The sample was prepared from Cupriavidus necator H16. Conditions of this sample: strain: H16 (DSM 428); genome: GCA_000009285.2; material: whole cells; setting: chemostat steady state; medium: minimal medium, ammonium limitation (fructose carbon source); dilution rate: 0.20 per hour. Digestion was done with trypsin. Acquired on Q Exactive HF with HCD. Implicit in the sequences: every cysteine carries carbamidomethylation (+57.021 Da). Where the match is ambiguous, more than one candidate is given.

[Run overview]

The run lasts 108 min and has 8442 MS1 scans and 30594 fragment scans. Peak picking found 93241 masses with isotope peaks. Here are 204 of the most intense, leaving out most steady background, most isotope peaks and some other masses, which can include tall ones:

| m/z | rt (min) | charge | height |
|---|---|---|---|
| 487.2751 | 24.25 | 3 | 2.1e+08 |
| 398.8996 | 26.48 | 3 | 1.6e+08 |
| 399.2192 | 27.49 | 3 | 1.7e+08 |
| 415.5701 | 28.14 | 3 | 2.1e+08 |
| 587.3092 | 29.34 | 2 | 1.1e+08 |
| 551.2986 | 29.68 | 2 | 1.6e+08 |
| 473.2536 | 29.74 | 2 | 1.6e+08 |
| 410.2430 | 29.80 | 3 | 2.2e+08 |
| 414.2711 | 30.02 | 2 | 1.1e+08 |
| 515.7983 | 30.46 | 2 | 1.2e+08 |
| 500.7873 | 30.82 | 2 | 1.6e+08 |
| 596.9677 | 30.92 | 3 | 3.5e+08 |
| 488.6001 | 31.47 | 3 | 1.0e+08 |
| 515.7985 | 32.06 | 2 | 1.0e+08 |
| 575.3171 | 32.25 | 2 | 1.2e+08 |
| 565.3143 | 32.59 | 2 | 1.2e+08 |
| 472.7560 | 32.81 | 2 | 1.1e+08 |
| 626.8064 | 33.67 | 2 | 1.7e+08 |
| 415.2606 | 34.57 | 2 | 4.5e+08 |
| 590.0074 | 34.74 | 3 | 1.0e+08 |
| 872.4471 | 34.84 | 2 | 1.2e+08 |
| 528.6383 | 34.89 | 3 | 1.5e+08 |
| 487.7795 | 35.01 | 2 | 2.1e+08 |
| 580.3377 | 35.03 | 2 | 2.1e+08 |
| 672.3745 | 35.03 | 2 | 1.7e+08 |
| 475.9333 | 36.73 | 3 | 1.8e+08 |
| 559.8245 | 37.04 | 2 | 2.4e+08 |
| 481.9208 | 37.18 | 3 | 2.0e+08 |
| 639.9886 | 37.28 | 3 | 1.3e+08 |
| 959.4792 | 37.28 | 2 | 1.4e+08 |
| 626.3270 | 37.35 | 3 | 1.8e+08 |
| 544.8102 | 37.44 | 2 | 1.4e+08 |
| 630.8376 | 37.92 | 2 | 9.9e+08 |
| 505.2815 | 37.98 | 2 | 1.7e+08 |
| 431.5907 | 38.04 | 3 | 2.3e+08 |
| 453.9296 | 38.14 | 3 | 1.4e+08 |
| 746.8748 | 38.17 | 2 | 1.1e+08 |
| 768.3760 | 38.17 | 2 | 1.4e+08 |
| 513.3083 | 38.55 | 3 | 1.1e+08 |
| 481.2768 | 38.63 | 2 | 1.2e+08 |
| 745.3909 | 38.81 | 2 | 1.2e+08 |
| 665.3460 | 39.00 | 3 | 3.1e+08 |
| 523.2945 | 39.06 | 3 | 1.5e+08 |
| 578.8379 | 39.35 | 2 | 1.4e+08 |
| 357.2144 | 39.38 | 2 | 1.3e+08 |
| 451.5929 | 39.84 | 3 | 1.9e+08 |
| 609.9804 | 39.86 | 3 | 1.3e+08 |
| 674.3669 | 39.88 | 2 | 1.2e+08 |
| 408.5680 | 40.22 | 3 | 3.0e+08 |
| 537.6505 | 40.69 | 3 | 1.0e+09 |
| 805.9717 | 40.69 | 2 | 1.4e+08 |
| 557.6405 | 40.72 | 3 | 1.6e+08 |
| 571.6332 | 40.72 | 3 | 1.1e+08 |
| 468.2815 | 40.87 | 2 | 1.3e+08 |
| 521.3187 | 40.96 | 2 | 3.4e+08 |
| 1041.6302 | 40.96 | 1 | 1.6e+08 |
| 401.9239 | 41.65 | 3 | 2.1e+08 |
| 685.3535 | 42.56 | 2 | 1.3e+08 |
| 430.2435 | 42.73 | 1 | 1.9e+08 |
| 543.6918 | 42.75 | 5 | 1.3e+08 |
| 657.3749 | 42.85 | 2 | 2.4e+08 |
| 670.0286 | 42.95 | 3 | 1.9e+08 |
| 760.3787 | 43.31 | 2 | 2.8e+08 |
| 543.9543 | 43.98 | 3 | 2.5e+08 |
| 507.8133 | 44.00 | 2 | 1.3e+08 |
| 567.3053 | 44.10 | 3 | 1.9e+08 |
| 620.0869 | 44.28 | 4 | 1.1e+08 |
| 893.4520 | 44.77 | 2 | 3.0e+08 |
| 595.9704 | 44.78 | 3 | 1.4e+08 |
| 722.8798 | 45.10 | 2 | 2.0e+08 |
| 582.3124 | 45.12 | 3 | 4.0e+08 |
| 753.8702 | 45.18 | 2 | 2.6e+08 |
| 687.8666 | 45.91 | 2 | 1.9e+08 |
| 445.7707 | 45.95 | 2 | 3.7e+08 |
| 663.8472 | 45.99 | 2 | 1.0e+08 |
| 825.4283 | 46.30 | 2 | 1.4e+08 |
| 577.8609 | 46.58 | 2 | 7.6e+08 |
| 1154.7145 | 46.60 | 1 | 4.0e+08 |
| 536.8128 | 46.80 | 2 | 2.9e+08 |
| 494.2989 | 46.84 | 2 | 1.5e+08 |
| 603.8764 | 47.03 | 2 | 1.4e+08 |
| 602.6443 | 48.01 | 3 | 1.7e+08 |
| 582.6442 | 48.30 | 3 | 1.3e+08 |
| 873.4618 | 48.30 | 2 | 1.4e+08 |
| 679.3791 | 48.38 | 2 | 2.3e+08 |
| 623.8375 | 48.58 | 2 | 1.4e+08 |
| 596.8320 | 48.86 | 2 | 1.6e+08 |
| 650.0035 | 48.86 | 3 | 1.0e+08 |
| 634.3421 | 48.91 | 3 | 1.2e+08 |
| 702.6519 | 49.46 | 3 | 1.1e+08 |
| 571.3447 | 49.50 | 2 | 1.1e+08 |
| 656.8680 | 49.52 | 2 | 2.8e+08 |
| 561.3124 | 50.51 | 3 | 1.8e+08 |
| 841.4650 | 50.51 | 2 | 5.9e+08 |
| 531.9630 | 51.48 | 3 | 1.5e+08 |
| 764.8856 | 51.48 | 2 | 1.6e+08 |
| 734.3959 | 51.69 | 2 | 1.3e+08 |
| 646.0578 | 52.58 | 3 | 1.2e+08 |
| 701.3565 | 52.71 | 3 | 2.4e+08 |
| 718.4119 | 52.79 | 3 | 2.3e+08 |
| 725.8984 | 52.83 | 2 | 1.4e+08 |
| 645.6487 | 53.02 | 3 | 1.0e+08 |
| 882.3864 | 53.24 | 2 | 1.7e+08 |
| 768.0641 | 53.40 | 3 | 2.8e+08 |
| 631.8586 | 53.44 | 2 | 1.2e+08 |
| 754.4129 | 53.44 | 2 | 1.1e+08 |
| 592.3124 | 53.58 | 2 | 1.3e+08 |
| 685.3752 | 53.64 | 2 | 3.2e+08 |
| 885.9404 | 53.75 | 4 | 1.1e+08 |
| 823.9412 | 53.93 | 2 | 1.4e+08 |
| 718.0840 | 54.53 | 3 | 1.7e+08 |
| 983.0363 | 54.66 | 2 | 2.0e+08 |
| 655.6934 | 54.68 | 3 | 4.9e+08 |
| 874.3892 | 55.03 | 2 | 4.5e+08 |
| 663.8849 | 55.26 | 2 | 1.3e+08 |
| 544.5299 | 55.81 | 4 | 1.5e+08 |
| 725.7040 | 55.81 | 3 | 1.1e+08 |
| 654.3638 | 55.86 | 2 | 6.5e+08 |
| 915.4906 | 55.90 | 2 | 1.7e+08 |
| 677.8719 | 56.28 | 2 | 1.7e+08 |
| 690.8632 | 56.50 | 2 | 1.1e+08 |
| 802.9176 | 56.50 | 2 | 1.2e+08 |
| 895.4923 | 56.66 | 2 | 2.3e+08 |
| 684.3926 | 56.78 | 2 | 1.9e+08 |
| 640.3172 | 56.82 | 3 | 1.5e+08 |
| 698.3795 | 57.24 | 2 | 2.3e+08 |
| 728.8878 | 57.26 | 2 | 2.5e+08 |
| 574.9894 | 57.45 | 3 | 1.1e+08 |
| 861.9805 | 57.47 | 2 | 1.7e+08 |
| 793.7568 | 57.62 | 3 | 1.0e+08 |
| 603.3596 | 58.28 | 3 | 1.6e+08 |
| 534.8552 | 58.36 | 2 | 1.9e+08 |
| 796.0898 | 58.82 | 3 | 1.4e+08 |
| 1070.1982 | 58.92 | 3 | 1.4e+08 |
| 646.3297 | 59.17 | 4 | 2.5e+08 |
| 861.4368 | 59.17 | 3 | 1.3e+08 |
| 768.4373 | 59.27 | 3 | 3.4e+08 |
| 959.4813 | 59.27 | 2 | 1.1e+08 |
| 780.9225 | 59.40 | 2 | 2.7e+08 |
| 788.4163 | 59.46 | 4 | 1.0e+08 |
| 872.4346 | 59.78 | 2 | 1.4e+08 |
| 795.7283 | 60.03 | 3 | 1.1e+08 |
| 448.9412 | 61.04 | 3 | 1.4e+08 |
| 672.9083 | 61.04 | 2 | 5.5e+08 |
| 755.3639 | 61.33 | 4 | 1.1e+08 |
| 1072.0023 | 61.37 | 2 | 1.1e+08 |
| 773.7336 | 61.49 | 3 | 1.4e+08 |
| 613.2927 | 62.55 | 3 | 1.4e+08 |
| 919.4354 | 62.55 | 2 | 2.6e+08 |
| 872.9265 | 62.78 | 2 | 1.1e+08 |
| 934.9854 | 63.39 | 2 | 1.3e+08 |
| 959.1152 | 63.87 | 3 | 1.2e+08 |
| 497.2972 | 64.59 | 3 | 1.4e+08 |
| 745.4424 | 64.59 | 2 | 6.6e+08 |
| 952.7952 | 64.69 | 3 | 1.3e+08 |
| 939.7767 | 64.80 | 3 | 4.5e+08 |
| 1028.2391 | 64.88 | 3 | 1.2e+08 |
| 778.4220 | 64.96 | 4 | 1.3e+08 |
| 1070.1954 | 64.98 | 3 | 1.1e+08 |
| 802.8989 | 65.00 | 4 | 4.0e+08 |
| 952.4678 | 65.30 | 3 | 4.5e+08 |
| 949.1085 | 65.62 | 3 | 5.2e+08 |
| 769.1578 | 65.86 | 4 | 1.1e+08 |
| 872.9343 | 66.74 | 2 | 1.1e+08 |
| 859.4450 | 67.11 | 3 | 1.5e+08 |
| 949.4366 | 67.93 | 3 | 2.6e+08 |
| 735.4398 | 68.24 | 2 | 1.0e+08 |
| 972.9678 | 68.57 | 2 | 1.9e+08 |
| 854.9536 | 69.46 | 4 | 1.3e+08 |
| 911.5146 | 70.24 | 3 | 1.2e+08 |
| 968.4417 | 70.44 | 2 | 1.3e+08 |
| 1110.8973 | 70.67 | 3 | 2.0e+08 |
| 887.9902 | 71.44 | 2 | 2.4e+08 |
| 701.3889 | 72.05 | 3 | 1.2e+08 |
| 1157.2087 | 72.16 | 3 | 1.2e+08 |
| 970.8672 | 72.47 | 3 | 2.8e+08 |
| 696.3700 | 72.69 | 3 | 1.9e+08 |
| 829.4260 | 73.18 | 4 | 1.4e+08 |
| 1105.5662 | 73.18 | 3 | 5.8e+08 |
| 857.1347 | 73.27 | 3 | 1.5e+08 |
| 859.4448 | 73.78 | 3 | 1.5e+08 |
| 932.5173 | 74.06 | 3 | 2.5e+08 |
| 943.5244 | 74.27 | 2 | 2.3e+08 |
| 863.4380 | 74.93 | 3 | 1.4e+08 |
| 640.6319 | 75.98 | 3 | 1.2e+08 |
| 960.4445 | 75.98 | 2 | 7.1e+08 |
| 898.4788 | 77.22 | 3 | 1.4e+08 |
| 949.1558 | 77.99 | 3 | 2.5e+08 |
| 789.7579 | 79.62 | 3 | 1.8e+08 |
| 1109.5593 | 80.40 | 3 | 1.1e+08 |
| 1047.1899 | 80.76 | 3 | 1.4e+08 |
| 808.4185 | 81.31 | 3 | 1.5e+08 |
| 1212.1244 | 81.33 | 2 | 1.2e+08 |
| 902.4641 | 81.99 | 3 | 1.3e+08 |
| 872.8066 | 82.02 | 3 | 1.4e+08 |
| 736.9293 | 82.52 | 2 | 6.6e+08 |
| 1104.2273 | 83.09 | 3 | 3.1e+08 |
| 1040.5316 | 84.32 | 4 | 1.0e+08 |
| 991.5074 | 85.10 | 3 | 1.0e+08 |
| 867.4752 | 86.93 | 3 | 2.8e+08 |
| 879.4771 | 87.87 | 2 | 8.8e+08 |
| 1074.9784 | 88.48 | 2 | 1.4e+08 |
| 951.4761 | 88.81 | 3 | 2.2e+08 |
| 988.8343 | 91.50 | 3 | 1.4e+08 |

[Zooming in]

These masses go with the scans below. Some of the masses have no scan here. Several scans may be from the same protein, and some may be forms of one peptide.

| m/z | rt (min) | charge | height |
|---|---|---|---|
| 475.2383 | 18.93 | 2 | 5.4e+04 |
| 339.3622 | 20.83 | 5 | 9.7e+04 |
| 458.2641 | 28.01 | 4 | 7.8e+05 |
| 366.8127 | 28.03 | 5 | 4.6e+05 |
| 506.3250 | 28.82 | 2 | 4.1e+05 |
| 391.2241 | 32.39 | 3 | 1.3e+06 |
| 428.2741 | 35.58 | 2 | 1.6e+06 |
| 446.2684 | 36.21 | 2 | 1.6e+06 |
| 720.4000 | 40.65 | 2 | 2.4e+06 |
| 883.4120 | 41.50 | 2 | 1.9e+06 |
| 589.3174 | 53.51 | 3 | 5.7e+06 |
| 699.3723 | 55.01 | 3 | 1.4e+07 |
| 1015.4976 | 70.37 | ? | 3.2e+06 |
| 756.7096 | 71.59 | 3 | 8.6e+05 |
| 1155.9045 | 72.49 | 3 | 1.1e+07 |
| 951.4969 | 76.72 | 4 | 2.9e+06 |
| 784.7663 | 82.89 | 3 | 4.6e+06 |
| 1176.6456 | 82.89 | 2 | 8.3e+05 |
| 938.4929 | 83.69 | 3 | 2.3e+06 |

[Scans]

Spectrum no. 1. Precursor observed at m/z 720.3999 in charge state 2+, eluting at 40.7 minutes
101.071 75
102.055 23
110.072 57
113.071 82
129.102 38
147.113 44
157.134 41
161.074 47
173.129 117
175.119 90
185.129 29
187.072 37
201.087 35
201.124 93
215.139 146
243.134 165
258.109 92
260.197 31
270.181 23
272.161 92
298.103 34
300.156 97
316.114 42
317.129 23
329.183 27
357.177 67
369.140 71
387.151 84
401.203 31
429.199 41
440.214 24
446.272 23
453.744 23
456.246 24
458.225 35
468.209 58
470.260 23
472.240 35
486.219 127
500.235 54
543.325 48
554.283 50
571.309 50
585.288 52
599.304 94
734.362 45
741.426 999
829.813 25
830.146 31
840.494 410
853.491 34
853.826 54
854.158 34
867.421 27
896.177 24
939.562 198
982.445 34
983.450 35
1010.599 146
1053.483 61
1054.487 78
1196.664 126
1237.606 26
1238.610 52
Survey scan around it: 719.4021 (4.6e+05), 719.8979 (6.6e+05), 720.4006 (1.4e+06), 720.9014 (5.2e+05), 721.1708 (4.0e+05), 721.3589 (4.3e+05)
Call: unassigned
Seems to contain ions of: TVAIADTIYAEDR (2+), giving 175.119 = y1, 201.124 = b2, 272.161 = b3, 571.309 = b6, 867.421 = y7, 982.445 = y8, 1053.483 = y9, 1237.606 = y11

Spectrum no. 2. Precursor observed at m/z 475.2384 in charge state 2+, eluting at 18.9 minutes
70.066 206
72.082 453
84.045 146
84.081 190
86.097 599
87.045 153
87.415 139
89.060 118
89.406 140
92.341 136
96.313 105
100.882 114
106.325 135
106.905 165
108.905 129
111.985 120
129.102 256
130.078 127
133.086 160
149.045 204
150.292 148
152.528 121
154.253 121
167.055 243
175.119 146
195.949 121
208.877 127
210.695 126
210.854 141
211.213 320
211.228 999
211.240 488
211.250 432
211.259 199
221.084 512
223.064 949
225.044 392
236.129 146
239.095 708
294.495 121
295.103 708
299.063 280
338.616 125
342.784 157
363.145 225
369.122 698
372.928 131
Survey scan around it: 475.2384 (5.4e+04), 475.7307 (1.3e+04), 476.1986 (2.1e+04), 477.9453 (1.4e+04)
Call: no confident match

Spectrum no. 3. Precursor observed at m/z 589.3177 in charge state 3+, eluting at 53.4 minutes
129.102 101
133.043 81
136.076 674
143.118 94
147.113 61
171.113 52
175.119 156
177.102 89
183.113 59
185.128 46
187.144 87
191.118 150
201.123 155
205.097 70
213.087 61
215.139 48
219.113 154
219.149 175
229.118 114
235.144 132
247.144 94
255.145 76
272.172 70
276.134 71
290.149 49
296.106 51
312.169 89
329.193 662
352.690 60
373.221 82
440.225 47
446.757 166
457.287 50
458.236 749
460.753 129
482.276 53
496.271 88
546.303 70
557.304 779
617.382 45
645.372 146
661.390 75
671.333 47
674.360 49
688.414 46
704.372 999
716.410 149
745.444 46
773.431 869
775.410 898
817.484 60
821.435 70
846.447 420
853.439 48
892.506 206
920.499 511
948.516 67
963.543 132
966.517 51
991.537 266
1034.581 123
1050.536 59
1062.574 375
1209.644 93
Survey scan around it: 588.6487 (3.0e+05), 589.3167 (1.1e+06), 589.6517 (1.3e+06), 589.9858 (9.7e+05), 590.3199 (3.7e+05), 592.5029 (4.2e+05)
Call: LREFVAGFAAFVEGPR 99%
Source protein: NAD(P)H-dependent oxidoreductase (H16_A1676, Q0KB16)
Annotated peaks:
129.102 101 ?
133.043 81 ?
136.076 674 ?
143.118 94 int VA-CO
147.113 61 ?
171.113 52 int VA
175.119 156 y1
177.102 89 int GF-CO
183.113 59 ?
185.128 46 ?
187.144 87 ?
191.118 150 b3-H2O^2+
201.123 155 int VE-CO
205.097 70 int GF
213.087 61 ?
215.139 48 ?
219.113 154 int FA
219.149 175 int FV-CO
229.118 114 int VE
235.144 132 ?
247.144 94 int FV
255.145 76 y2-NH3
272.172 70 y2
276.134 71 int AGF
290.149 49 int FAA
296.106 51 ?
312.169 89 y3-NH3
329.193 662 y3
352.690 60 y6^2+
373.221 82 ?
440.225 47 y4-H2O
446.757 166 ?
457.287 50 ?
458.236 749 y4
460.753 129 b8^2+
482.276 53 ?
496.271 88 b9^2+
546.303 70 b4
557.304 779 y5
617.382 45 a5
645.372 146 b5
661.390 75 ?
671.333 47 ?
674.360 49 ?
688.414 46 a6
704.372 999 y6
716.410 149 b6
745.444 46 ?
773.431 869 b7
775.410 898 y7
817.484 60 ?
821.435 70 ?
846.447 420 y8
853.439 48 ?
892.506 206 a8
920.499 511 b8
948.516 67 ?
963.543 132 a9
966.517 51 ?
991.537 266 b9
1034.581 123 a10
1050.536 59 y10
1062.574 375 b10
1209.644 93 b11

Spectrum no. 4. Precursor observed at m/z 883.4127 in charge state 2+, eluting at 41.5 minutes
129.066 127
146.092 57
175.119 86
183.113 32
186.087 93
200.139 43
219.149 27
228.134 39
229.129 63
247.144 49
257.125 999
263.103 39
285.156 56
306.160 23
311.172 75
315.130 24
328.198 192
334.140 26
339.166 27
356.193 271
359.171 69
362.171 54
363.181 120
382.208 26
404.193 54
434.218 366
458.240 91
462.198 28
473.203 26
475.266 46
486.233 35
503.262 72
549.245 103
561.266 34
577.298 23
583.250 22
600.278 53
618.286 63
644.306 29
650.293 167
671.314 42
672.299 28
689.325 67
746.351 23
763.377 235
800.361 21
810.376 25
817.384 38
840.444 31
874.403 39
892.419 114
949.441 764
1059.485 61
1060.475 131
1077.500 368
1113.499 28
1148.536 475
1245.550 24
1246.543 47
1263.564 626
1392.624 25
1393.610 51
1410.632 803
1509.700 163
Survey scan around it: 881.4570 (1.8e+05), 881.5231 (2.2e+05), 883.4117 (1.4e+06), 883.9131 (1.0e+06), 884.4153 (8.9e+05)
Call: AGQVFDAQGELTDAGMR 99%
Source protein: NAD(P)H-dependent oxidoreductase (H16_A1676, Q0KB16)
Annotated peaks:
129.066 127 b2
146.092 57 ?
175.119 86 y1
183.113 32 ?
186.087 93 int GQ
200.139 43 int QV-CO
219.149 27 int VF-CO
228.134 39 int QV
229.129 63 a3
247.144 49 int VF
257.125 999 b3
263.103 39 int FD
285.156 56 int GQV
306.160 23 y2
311.172 75 ?
315.130 24 int DAQ
328.198 192 a4
334.140 26 int FDA
339.166 27 b4-NH3
356.193 271 b4
359.171 69 ?
362.171 54 int VFD
363.181 120 y3
382.208 26 ?
404.193 54 ?
434.218 366 y4
458.240 91 ?
462.198 28 int FDAQ
473.203 26 ?
475.266 46 a5
486.233 35 b5-NH3
503.262 72 b5
549.245 103 y5
561.266 34 ?
577.298 23 ?
583.250 22 ?
600.278 53 b6-H2O
618.286 63 b6
644.306 29 ?
650.293 167 y6
671.314 42 b7-H2O
672.299 28 b7-NH3
689.325 67 b7
746.351 23 y7-NH3
763.377 235 y7
800.361 21 b8-NH3
810.376 25 y15-H2O^2+
817.384 38 b8
840.444 31 ?
874.403 39 b9
892.419 114 y8
949.441 764 y9
1059.485 61 y10-H2O
1060.475 131 y10-NH3
1077.500 368 y10
1113.499 28 ?
1148.536 475 y11
1245.550 24 y12-H2O
1246.543 47 y12-NH3
1263.564 626 y12
1392.624 25 y13-H2O
1393.610 51 y13-NH3
1410.632 803 y13
1509.700 163 y14

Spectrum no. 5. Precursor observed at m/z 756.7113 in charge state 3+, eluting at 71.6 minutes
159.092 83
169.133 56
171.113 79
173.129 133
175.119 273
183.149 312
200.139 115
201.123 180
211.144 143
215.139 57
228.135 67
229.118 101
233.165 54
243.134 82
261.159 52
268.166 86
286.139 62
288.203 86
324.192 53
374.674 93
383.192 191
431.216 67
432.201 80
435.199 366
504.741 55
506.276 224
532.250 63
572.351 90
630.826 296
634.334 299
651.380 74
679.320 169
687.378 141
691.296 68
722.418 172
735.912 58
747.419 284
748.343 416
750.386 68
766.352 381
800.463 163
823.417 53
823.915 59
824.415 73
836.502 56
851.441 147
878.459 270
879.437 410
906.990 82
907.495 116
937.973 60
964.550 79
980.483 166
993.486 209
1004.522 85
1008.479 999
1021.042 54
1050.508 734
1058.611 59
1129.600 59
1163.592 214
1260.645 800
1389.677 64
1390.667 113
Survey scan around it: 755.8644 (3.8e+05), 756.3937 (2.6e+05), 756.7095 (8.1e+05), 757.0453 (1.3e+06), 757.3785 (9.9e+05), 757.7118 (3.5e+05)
Call: RYDPFSIEPLGDMLQSMLR 99%
Source protein: Hsp20/alpha crystallin family protein (ibpA3, Q0KA57)
Annotated peaks:
159.092 83 ?
169.133 56 ?
171.113 79 int LG
173.129 133 int SI-CO
175.119 273 y1
183.149 312 int PL-CO
200.139 115 ?
201.123 180 int SI
211.144 143 int PL
215.139 57 int IE-CO
228.135 67 ?
229.118 101 ?
233.165 54 ?
243.134 82 int IE
261.159 52 ?
268.166 86 int PLG
286.139 62 int LGD
288.203 86 y2
324.192 53 ?
374.674 93 b6-H2O^2+
383.192 191 int PLGD
431.216 67 b7-H2O^2+
432.201 80 ?
435.199 366 b3
504.741 55 b8^2+
506.276 224 y4
532.250 63 b4
572.351 90 ?
630.826 296 y11^2+
634.334 299 y5
651.380 74 ?
679.320 169 b5
687.378 141 ?
691.296 68 ?
722.418 172 ?
735.912 58 ?
747.419 284 y6
748.343 416 b6-H2O
750.386 68 ?
766.352 381 b6
800.463 163 ?
823.417 53 ?
823.915 59 ?
824.415 73 ?
836.502 56 ?
851.441 147 a7
878.459 270 y7
879.437 410 b7
906.990 82 ?
907.495 116 ?
937.973 60 ?
964.550 79 ?
980.483 166 a8
993.486 209 y8
1004.522 85 ?
1008.479 999 b8
1021.042 54 ?
1050.508 734 y9
1058.611 59 ?
1129.600 59 ?
1163.592 214 y10
1260.645 800 y11
1389.677 64 y12
1390.667 113 b12

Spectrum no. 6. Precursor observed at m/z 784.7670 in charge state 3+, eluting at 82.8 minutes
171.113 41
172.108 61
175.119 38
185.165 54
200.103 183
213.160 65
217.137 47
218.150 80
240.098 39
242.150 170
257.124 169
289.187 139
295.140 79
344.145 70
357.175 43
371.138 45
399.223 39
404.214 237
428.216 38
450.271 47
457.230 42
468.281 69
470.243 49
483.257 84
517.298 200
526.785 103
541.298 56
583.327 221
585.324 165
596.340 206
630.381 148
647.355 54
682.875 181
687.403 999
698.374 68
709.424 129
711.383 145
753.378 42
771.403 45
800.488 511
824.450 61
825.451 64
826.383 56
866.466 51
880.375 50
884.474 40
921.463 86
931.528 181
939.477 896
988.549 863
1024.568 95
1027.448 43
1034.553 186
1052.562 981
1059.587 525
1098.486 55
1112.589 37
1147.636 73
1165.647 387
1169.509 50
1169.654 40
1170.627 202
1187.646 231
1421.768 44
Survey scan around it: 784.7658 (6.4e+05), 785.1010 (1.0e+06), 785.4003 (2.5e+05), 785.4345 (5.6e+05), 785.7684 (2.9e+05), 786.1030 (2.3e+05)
Call: LPASVQIDDLIQAGMIGLLDAAK 85%; else PLASVQIDDLIQAGMIGLLDAAK 15%
The order of two neighbouring residues is in doubt.
Source protein: RNA polymerase sigma factor FliA (fliA, Q0K4L7)
Annotated peaks for the first candidate:
171.113 41 int IG
172.108 61 int QA-CO
175.119 38 ?
185.165 54 ?
200.103 183 int QA
213.160 65 ?
217.137 47 ?
218.150 80 y2
240.098 39 ?
242.150 170 int QI
257.124 169 int QAG
289.187 139 y3
295.140 79 ?
344.145 70 int IDD
357.175 43 int QID
371.138 45 ?
399.223 39 int GLLD
404.214 237 y4
428.216 38 ?
450.271 47 b5-H2O
457.230 42 int IDDL
468.281 69 b5
470.243 49 ?
483.257 84 int PASVQ
517.298 200 y5
526.785 103 ?
541.298 56 ?
583.327 221 ?
585.324 165 y12-H2O^2+
596.340 206 b6
630.381 148 y6
647.355 54 ?
682.875 181 ?
687.403 999 y7
698.374 68 ?
709.424 129 b7
711.383 145 ?
753.378 42 ?
771.403 45 ?
800.488 511 y8
824.450 61 b8
825.451 64 b8 M+1
826.383 56 ?
866.466 51 ?
880.375 50 ?
884.474 40 ?
921.463 86 b9-H2O
931.528 181 y9
939.477 896 b9
988.549 863 y10
1024.568 95 a10
1027.448 43 ?
1034.553 186 b10-H2O
1052.562 981 b10
1059.587 525 y11
1098.486 55 ?
1112.589 37 ?
1147.636 73 b11-H2O
1165.647 387 b11
1169.509 50 ?
1169.654 40 ?
1170.627 202 y12-NH3
1187.646 231 y12
1421.768 44 b14

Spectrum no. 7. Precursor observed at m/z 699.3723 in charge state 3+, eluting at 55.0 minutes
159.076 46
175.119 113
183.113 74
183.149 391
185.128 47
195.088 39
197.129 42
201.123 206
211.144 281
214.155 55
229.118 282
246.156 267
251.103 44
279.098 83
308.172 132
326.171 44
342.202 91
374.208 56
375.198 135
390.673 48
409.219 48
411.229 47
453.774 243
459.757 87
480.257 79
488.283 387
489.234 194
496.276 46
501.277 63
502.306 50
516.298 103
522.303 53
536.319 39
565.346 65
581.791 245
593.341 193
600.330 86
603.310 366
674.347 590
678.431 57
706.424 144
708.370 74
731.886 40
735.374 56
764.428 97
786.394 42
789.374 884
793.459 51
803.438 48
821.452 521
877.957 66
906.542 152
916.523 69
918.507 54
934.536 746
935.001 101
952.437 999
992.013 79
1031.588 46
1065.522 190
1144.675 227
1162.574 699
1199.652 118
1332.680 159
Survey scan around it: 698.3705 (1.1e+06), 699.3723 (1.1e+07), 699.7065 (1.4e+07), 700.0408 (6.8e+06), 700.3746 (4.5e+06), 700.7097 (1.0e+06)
Call: LDIATLHGIPLYDADLEAR 99%
Source protein: NAD(P)H-dependent oxidoreductase (H16_A1676, Q0KB16)
Annotated peaks:
159.076 46 ?
175.119 113 y1
183.113 74 ?
183.149 391 int IP-CO
185.128 47 int IA
195.088 39 int HG
197.129 42 ?
201.123 206 a2
211.144 281 int IP
214.155 55 ?
229.118 282 b2
246.156 267 y2
251.103 44 int YD-CO
279.098 83 int YD
308.172 132 int LHG
326.171 44 ?
342.202 91 b3
374.208 56 int PLY
375.198 135 y3
390.673 48 ?
409.219 48 int TLHG
411.229 47 b8^2+
453.774 243 ?
459.757 87 ?
480.257 79 ?
488.283 387 y4
489.234 194 int PLYD
496.276 46 b5-H2O
501.277 63 ?
502.306 50 ?
516.298 103 b10^2+
522.303 53 ?
536.319 39 ?
565.346 65 ?
581.791 245 y10^2+
593.341 193 ?
600.330 86 ?
603.310 366 y5
674.347 590 y6
678.431 57 ?
706.424 144 ?
708.370 74 ?
731.886 40 ?
735.374 56 y13^2+
764.428 97 b7
786.394 42 ?
789.374 884 y7
793.459 51 a8
803.438 48 b8-H2O
821.452 521 b8
877.957 66 y16^2+
906.542 152 a9
916.523 69 b9-H2O
918.507 54 ?
934.536 746 b9
935.001 101 ?
952.437 999 y8
992.013 79 y18^2+
1031.588 46 b10
1065.522 190 y9
1144.675 227 b11
1162.574 699 y10
1199.652 118 ?
1332.680 159 y12

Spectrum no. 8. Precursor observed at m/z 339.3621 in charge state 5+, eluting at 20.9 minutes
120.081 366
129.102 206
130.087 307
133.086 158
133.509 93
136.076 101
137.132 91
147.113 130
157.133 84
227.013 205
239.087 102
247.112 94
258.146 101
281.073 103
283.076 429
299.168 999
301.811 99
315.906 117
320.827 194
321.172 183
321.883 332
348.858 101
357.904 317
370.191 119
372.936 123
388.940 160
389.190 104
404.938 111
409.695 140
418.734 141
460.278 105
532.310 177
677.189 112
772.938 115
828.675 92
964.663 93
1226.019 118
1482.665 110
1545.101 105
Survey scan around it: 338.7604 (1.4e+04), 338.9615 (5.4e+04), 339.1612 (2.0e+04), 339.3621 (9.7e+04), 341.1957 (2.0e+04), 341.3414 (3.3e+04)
Call: no confident match

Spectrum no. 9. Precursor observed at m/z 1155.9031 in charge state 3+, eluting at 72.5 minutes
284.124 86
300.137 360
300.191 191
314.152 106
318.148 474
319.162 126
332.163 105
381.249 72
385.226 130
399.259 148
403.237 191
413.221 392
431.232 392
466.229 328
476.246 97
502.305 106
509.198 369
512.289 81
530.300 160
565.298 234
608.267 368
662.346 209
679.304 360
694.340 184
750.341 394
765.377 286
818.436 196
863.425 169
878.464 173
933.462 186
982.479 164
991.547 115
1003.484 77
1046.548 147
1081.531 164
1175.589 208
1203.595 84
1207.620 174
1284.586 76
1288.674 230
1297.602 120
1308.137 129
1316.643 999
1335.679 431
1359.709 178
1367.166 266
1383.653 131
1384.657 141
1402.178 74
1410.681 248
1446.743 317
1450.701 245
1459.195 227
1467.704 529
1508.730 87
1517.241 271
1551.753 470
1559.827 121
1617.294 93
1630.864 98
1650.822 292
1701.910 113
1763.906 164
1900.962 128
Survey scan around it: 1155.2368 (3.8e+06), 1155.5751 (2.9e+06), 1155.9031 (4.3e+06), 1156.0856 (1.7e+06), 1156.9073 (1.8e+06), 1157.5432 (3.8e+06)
Call: no reliable match

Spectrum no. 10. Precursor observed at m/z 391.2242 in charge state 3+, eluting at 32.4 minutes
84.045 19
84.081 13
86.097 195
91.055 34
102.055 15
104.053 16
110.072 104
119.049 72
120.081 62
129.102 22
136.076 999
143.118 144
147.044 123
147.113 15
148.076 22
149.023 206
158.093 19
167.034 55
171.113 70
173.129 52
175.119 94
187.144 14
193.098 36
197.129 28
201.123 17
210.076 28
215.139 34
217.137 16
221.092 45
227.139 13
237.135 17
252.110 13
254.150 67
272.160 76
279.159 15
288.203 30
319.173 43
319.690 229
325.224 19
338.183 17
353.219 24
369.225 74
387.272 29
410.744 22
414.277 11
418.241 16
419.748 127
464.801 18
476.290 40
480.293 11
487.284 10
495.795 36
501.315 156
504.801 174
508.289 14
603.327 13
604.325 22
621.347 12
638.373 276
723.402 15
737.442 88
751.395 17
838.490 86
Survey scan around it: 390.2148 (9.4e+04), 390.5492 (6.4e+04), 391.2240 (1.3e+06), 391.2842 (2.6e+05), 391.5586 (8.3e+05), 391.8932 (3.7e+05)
Call: YGLTVHNVLR 99%
Source protein: FAD-binding protein (glcD1, Q0K752)
Annotated peaks:
84.045 19 ?
84.081 13 ?
86.097 195 imm(L/I)
91.055 34 ?
102.055 15 ?
104.053 16 ?
110.072 104 imm(H)
119.049 72 ?
120.081 62 ?
129.102 22 ?
136.076 999 imm(Y)
143.118 144 int GL-CO
147.044 123 ?
147.113 15 ?
148.076 22 ?
149.023 206 ?
158.093 19 y1-NH3
167.034 55 ?
171.113 70 int GL
173.129 52 int TV-CO
175.119 94 y1
187.144 14 int LT-CO
193.098 36 a2
197.129 28 int LT-H2O
201.123 17 int TV
210.076 28 ?
215.139 34 int LT
217.137 16 ?
221.092 45 b2
227.139 13 ?
237.135 17 int VH
252.110 13 int HN
254.150 67 int GLT-H2O
272.160 76 int GLT
279.159 15 ?
288.203 30 y2
319.173 43 ?
319.690 229 y5^2+
325.224 19 ?
338.183 17 int TVH
353.219 24 ?
369.225 74 y6^2+
387.272 29 y3
410.744 22 y7-H2O^2+
414.277 11 ?
418.241 16 ?
419.748 127 y7^2+
464.801 18 ?
476.290 40 y8^2+
480.293 11 ?
487.284 10 ?
495.795 36 y9-H2O^2+
501.315 156 y4
504.801 174 y9^2+
508.289 14 ?
603.327 13 ?
604.325 22 ?
621.347 12 y5-NH3
638.373 276 y5
723.402 15 ?
737.442 88 y6
751.395 17 ?
838.490 86 y7

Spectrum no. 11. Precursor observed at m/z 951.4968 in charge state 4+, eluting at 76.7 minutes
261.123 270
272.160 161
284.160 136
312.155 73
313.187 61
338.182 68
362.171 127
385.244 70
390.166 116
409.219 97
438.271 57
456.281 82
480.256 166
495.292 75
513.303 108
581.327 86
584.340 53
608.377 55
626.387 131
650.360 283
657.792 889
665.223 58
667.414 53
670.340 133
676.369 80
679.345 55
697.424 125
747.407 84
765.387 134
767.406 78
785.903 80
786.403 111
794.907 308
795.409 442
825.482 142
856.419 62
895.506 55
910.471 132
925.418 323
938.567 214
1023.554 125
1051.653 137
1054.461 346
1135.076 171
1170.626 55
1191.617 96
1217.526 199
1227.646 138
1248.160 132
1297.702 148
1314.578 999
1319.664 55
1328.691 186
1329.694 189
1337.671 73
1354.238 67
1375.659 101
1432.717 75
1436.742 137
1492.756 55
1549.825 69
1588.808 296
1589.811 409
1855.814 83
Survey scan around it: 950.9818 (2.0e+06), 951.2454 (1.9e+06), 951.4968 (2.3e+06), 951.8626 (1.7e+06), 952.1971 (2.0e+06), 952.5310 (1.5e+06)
Call: SALLAGLAQILPDAALLWKPEDTVPYECDGLAAYR with an M+2 precursor 99%
Source protein: FAD-binding protein (glcD1, Q0K752)
Annotated peaks:
261.123 270 int PY
272.160 161 b3
284.160 136 ?
312.155 73 ?
313.187 61 int LAQ
338.182 68 y2
362.171 127 ?
385.244 70 b4
390.166 116 int PYE
409.219 97 y3
438.271 57 b5-H2O
456.281 82 b5
480.256 166 y4
495.292 75 b6-H2O
513.303 108 b6
581.327 86 int PDAALL
584.340 53 ?
608.377 55 b7-H2O
626.387 131 b7
650.360 283 y6
657.792 889 y11^2+
665.223 58 int PYECD
667.414 53 ?
670.340 133 ?
676.369 80 ?
679.345 55 ?
697.424 125 b8
747.407 84 ?
765.387 134 y7
767.406 78 ?
785.903 80 ?
786.403 111 ?
794.907 308 ?
795.409 442 ?
825.482 142 b9
856.419 62 ?
895.506 55 ?
910.471 132 ?
925.418 323 y8
938.567 214 b10
1023.554 125 ?
1051.653 137 b11
1054.461 346 y9
1135.076 171 ?
1170.626 55 ?
1191.617 96 ?
1217.526 199 y10
1227.646 138 ?
1248.160 132 ?
1297.702 148 ?
1314.578 999 y11
1319.664 55 ?
1328.691 186 ?
1329.694 189 ?
1337.671 73 ?
1354.238 67 ?
1375.659 101 y24^2+
1432.717 75 ?
1436.742 137 ?
1492.756 55 ?
1549.825 69 ?
1588.808 296 ?
1589.811 409 ?
1855.814 83 y16

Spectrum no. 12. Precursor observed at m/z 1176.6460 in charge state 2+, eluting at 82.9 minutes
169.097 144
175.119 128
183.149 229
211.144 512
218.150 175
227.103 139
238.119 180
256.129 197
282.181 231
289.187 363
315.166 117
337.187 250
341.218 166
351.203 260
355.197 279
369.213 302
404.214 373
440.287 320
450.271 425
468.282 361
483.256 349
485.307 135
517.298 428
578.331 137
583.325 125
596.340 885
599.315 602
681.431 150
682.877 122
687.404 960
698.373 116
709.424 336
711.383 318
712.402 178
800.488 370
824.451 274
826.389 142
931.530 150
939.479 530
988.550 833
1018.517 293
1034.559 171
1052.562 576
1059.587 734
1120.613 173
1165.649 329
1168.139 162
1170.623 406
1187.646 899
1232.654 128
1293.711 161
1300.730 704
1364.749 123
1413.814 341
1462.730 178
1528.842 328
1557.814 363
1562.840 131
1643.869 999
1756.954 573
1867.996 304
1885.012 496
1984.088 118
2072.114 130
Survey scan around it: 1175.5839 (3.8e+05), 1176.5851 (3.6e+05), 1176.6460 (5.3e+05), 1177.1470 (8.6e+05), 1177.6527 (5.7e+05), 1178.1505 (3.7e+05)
The same neutral mass as scan 6, at another charge and at about the same time. The peaks in common include that scan's y4, y5, y7, y8, y9, y10, y11 and y12.
Call: LPASVQIDDLIQAGMIGLLDAAK 98%
Source protein: RNA polymerase sigma factor FliA (fliA, Q0K4L7)
Annotated peaks:
169.097 144 int PA
175.119 128 ?
183.149 229 a2
211.144 512 b2
218.150 175 y2
227.103 139 ?
238.119 180 int PAS-H2O
256.129 197 int PAS
282.181 231 b3
289.187 363 y3
315.166 117 int SVQ
337.187 250 ?
341.218 166 a4
351.203 260 b4-H2O
355.197 279 int PASV
369.213 302 b4
404.214 373 y4
440.287 320 a5
450.271 425 b5-H2O
468.282 361 b5
483.256 349 int PASVQ
485.307 135 ?
517.298 428 y5
578.331 137 b6-H2O
583.325 125 ?
596.340 885 b6
599.315 602 ?
681.431 150 a7
682.877 122 ?
687.404 960 y7
698.373 116 ?
709.424 336 b7
711.383 318 ?
712.402 178 ?
800.488 370 y8
824.451 274 b8
826.389 142 ?
931.530 150 y9
939.479 530 b9
988.550 833 y10
1018.517 293 ?
1034.559 171 b10-H2O
1052.562 576 b10
1059.587 734 y11
1120.613 173 ?
1165.649 329 b11
1168.139 162 prec-NH3^2+
1170.623 406 y12-NH3
1187.646 899 y12
1232.654 128 ?
1293.711 161 b12
1300.730 704 y13
1364.749 123 b13
1413.814 341 y14
1462.730 178 ?
1528.842 328 y15
1557.814 363 ?
1562.840 131 ?
1643.869 999 y16
1756.954 573 y17
1867.996 304 y18-NH3
1885.012 496 y18
1984.088 118 y19
2072.114 130 ?

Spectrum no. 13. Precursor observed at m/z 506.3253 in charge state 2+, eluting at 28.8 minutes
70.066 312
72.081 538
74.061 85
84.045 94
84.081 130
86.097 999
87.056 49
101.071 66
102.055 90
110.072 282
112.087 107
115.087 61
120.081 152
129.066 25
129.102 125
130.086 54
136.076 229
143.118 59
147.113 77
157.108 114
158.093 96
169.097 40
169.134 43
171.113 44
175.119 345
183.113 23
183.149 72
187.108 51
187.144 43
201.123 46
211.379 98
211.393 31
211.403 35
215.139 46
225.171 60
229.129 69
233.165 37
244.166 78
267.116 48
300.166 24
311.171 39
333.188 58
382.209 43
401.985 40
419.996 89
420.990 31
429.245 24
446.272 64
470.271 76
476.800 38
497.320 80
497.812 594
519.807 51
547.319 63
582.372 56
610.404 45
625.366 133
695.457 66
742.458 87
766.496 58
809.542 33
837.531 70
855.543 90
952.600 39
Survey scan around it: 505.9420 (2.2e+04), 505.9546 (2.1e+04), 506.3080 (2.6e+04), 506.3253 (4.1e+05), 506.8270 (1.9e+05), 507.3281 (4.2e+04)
Call: RIALQLAAR 99%
Source protein: RNA polymerase sigma factor FliA (fliA, Q0K4L7)
Annotated peaks:
70.066 312 ?
72.081 538 ?
74.061 85 ?
84.045 94 imm(Q-NH3)
84.081 130 ?
86.097 999 imm(L/I)
87.056 49 ?
101.071 66 imm(Q)
102.055 90 ?
110.072 282 ?
112.087 107 imm(R-NH3)
115.087 61 ?
120.081 152 ?
129.066 25 ?
129.102 125 ?
130.086 54 ?
136.076 229 ?
143.118 59 ?
147.113 77 ?
157.108 114 y1-H2O
158.093 96 y1-NH3
169.097 40 ?
169.134 43 ?
171.113 44 ?
175.119 345 y1
183.113 23 ?
183.149 72 ?
187.108 51 ?
187.144 43 ?
201.123 46 ?
211.379 98 ?
211.393 31 ?
211.403 35 ?
215.139 46 ?
225.171 60 ?
229.129 69 y2-NH3
233.165 37 ?
244.166 78 ?
267.116 48 ?
300.166 24 y3-NH3
311.171 39 ?
333.188 58 ?
382.209 43 ?
401.985 40 ?
419.996 89 ?
420.990 31 ?
429.245 24 ?
446.272 64 ?
470.271 76 ?
476.800 38 ?
497.320 80 prec-H2O^2+
497.812 594 prec-NH3^2+
519.807 51 ?
547.319 63 ?
582.372 56 b5
610.404 45 ?
625.366 133 ?
695.457 66 b6
742.458 87 y7
766.496 58 b7
809.542 33 ?
837.531 70 b8
855.543 90 y8
952.600 39 ?

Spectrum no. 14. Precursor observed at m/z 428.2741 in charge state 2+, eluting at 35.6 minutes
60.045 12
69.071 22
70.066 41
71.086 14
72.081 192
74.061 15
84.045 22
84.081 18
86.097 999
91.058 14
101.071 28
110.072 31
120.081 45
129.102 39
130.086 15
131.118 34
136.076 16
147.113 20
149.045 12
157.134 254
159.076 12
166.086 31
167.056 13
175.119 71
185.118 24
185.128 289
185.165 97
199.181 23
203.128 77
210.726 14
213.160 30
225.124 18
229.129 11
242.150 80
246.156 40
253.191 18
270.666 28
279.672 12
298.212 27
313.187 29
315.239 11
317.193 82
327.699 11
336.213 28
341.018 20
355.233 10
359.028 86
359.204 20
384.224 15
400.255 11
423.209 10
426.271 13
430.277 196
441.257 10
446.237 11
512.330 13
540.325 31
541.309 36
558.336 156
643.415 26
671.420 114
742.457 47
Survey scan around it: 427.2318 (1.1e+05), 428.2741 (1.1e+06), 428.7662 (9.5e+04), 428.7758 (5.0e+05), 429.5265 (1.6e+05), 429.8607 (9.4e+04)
Relative to scan 13, this peptide measures about 156.10 Da lighter. The peaks in common include that scan's y1 and y7. Moved by the same mass: that scan's b5 to 426.271 (b4 here).
Call: IALQLAAR 99%
Source protein: RNA polymerase sigma factor FliA (fliA, Q0K4L7)
Annotated peaks:
60.045 12 ?
69.071 22 ?
70.066 41 ?
71.086 14 ?
72.081 192 ?
74.061 15 ?
84.045 22 imm(Q-NH3)
84.081 18 ?
86.097 999 imm(L/I)
91.058 14 ?
101.071 28 imm(Q)
110.072 31 ?
120.081 45 ?
129.102 39 ?
130.086 15 ?
131.118 34 ?
136.076 16 ?
147.113 20 ?
149.045 12 ?
157.134 254 a2
159.076 12 ?
166.086 31 ?
167.056 13 ?
175.119 71 y1
185.118 24 ?
185.128 289 b2
185.165 97 ?
199.181 23 ?
203.128 77 ?
210.726 14 ?
213.160 30 ?
225.124 18 ?
229.129 11 y2-NH3
242.150 80 int LQ
246.156 40 y2
253.191 18 ?
270.666 28 ?
279.672 12 y5^2+
298.212 27 b3
313.187 29 int ALQ
315.239 11 ?
317.193 82 y3
327.699 11 y6-NH3^2+
336.213 28 y6^2+
341.018 20 ?
355.233 10 int LQL
359.028 86 ?
359.204 20 ?
384.224 15 int QLAA
400.255 11 ?
423.209 10 ?
426.271 13 b4
430.277 196 y4
441.257 10 ?
446.237 11 ?
512.330 13 ?
540.325 31 ?
541.309 36 y5-NH3
558.336 156 y5
643.415 26 ?
671.420 114 y6
742.457 47 y7

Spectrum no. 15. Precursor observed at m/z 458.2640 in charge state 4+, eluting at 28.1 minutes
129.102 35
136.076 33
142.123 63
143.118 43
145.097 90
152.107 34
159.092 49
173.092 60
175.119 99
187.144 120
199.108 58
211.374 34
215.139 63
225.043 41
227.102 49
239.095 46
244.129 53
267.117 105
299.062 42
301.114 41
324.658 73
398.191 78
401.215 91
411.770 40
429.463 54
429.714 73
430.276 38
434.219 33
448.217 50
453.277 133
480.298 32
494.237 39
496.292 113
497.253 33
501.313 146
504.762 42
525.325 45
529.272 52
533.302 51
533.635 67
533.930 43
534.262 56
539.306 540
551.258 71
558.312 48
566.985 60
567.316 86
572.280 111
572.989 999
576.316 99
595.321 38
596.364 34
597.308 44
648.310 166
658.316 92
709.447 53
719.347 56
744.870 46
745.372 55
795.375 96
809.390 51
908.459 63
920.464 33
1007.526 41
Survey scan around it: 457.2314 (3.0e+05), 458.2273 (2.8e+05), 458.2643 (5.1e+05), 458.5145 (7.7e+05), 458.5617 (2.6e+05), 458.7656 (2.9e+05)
Call: LTEELREHILAPRPR 99%
Source protein: ParA family protein (parA, Q7WWW8)
Annotated peaks:
129.102 35 ?
136.076 33 ?
142.123 63 ?
143.118 43 ?
145.097 90 ?
152.107 34 ?
159.092 49 ?
173.092 60 ?
175.119 99 y1
187.144 120 a2
199.108 58 ?
211.374 34 ?
215.139 63 b2
225.043 41 ?
227.102 49 ?
239.095 46 ?
244.129 53 ?
267.117 105 ?
299.062 42 ?
301.114 41 ?
324.658 73 ?
398.191 78 ?
401.215 91 ?
411.770 40 y7^2+
429.463 54 ?
429.714 73 ?
430.276 38 ?
434.219 33 ?
448.217 50 ?
453.277 133 y11^3+
480.298 32 y8^2+
494.237 39 ?
496.292 113 y12^3+
497.253 33 ?
501.313 146 ?
504.762 42 b8^2+
525.325 45 y4
529.272 52 ?
533.302 51 ?
533.635 67 ?
533.930 43 ?
534.262 56 ?
539.306 540 y13^3+
551.258 71 ?
558.312 48 ?
566.985 60 ?
567.316 86 ?
572.280 111 ?
572.989 999 y14^3+
576.316 99 ?
595.321 38 ?
596.364 34 y5
597.308 44 ?
648.310 166 ?
658.316 92 ?
709.447 53 y6
719.347 56 ?
744.870 46 ?
745.372 55 ?
795.375 96 ?
809.390 51 ?
908.459 63 ?
920.464 33 ?
1007.526 41 ?

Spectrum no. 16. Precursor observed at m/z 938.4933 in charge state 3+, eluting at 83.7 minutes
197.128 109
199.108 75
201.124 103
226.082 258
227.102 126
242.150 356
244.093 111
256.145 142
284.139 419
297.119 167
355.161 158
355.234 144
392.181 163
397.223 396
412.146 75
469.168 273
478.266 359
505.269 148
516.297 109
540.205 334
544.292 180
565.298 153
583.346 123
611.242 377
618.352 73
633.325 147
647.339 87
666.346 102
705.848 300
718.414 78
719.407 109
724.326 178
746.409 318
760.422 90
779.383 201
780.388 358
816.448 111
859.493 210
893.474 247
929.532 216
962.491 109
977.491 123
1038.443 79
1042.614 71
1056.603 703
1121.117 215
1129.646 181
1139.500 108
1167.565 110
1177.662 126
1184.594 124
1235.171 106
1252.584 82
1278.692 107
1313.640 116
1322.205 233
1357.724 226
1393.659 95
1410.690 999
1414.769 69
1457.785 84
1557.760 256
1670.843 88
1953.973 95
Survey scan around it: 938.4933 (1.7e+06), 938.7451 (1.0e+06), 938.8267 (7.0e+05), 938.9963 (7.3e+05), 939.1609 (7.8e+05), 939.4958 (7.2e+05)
Call: AAVLYDLIPWLFPEQYLNTSPSFK with an M+1 precursor 99%
Source protein: Glycosyltransferase (H16_A2901, Q0K7P4)
Annotated peaks:
197.128 109 ?
199.108 75 int PE-CO
201.124 103 ?
226.082 258 ?
227.102 126 int PE
242.150 356 b3
244.093 111 ?
256.145 142 int PW-CO
284.139 419 int PW
297.119 167 ?
355.161 158 int PEQ
355.234 144 b4
392.181 163 int LYD
397.223 396 int IPW
412.146 75 ?
469.168 273 ?
478.266 359 y4
505.269 148 int LYDL
516.297 109 ?
540.205 334 ?
544.292 180 int PWLF
565.298 153 y5
583.346 123 ?
611.242 377 ?
618.352 73 ?
633.325 147 b6
647.339 87 ?
666.346 102 y6
705.848 300 y12^2+
718.414 78 a7
719.407 109 ?
724.326 178 ?
746.409 318 b7
760.422 90 ?
779.383 201 y13^2+
780.388 358 y7
816.448 111 ?
859.493 210 b8
893.474 247 y8
929.532 216 ?
962.491 109 ?
977.491 123 y16^2+
1038.443 79 ?
1042.614 71 ?
1056.603 703 ?
1121.117 215 ?
1129.646 181 ?
1139.500 108 ?
1167.565 110 y10-NH3
1177.662 126 ?
1184.594 124 y10
1235.171 106 ?
1252.584 82 ?
1278.692 107 ?
1313.640 116 y11
1322.205 233 ?
1357.724 226 ?
1393.659 95 y12-NH3
1410.690 999 y12
1414.769 69 ?
1457.785 84 ?
1557.760 256 y13
1670.843 88 y14
1953.973 95 y16

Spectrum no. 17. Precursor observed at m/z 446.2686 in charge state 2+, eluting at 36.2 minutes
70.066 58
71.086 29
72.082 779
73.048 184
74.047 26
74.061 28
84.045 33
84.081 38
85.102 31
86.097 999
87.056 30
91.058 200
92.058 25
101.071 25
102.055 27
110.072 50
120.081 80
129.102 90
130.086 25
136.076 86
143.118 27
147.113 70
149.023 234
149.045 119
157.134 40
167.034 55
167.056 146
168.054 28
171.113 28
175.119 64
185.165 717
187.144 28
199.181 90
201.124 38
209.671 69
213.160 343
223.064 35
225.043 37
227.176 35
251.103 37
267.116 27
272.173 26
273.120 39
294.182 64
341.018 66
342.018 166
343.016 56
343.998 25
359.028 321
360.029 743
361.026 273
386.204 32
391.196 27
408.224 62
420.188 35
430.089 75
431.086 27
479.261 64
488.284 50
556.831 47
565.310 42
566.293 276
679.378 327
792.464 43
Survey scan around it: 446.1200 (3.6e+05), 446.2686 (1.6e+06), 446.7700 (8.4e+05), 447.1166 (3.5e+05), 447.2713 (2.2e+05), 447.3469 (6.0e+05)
Call: VLISANFK 99%
Source protein: ParA family protein (parA, Q7WWW8)
Annotated peaks:
70.066 58 ?
71.086 29 ?
72.082 779 imm(V)
73.048 184 ?
74.047 26 ?
74.061 28 ?
84.045 33 ?
84.081 38 imm(K-NH3)
85.102 31 ?
86.097 999 imm(L/I)
87.056 30 imm(N)
91.058 200 ?
92.058 25 ?
101.071 25 ?
102.055 27 ?
110.072 50 ?
120.081 80 imm(F)
129.102 90 y1-H2O
130.086 25 y1-NH3
136.076 86 ?
143.118 27 ?
147.113 70 y1
149.023 234 ?
149.045 119 ?
157.134 40 ?
167.034 55 ?
167.056 146 ?
168.054 28 ?
171.113 28 ?
175.119 64 ?
185.165 717 a2
187.144 28 ?
199.181 90 int LI-CO
201.124 38 int IS
209.671 69 ?
213.160 343 b2
223.064 35 ?
225.043 37 ?
227.176 35 int LI
251.103 37 ?
267.116 27 ?
272.173 26 ?
273.120 39 int SAN
294.182 64 y2
341.018 66 ?
342.018 166 ?
343.016 56 ?
343.998 25 ?
359.028 321 ?
360.029 743 ?
361.026 273 ?
386.204 32 int ISAN
391.196 27 y3-NH3
408.224 62 y3
420.188 35 int SANF
430.089 75 ?
431.086 27 ?
479.261 64 y4
488.284 50 ?
556.831 47 ?
565.310 42 ?
566.293 276 y5
679.378 327 y6
792.464 43 y7

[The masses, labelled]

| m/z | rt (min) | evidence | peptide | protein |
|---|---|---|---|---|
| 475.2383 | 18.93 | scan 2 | unlabelled | - |
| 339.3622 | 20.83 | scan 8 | unlabelled | - |
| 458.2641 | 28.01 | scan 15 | LTEELREHILAPRPR | parA |
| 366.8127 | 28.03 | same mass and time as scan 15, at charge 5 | LTEELREHILAPRPR | parA |
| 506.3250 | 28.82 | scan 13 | RIALQLAAR | fliA |
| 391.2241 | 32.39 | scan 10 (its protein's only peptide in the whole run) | YGLTVHNVLR | glcD1 (rests on one peptide) |
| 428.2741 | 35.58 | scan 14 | IALQLAAR | fliA |
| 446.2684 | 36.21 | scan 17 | VLISANFK | parA |
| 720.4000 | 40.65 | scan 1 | unlabelled | - |
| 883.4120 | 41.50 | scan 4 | AGQVFDAQGELTDAGMR | NAD(P)H-dependent oxidoreductase (Q0KB16) |
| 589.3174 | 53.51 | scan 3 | LREFVAGFAAFVEGPR | NAD(P)H-dependent oxidoreductase (Q0KB16) |
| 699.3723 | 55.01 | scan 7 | LDIATLHGIPLYDADLEAR | NAD(P)H-dependent oxidoreductase (Q0KB16) |
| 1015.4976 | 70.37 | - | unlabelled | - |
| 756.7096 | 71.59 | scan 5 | RYDPFSIEPLGDMLQSMLR | ibpA3 |
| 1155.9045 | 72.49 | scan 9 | unlabelled | - |
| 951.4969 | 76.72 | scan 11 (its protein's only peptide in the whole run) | SALLAGLAQILPDAALLWKPEDTVPYECDGLAAYR with an M+2 precursor | glcD1 (rests on one peptide) |
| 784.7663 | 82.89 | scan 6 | LPASVQIDDLIQAGMIGLLDAAK | fliA |
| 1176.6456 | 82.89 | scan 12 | LPASVQIDDLIQAGMIGLLDAAK | fliA |
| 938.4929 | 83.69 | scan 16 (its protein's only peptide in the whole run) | AAVLYDLIPWLFPEQYLNTSPSFK with an M+1 precursor | Glycosyltransferase (Q0K7P4) (rests on one peptide) |

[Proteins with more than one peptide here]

- Scans 3, 4 and 7: 3 peptides of NAD(P)H-dependent oxidoreductase (H16_A1676, Q0KB16). These scans cover residues 34-52, 151-167 and 170-185 of its 187 residues.
- Scans 6, 12, 13 and 14: 3 peptides of RNA polymerase sigma factor FliA (fliA, Q0K4L7). These scans cover residues 23-54 of its 238 residues.
- Scans 10 and 11: 2 peptides of FAD-binding protein (glcD1, Q0K752). These scans cover residues 24-58 and 177-186 of its 504 residues.
- Scans 15 and 17: 2 peptides of ParA family protein (parA, Q7WWW8). These scans cover residues 29-43 and 118-125 of its 398 residues.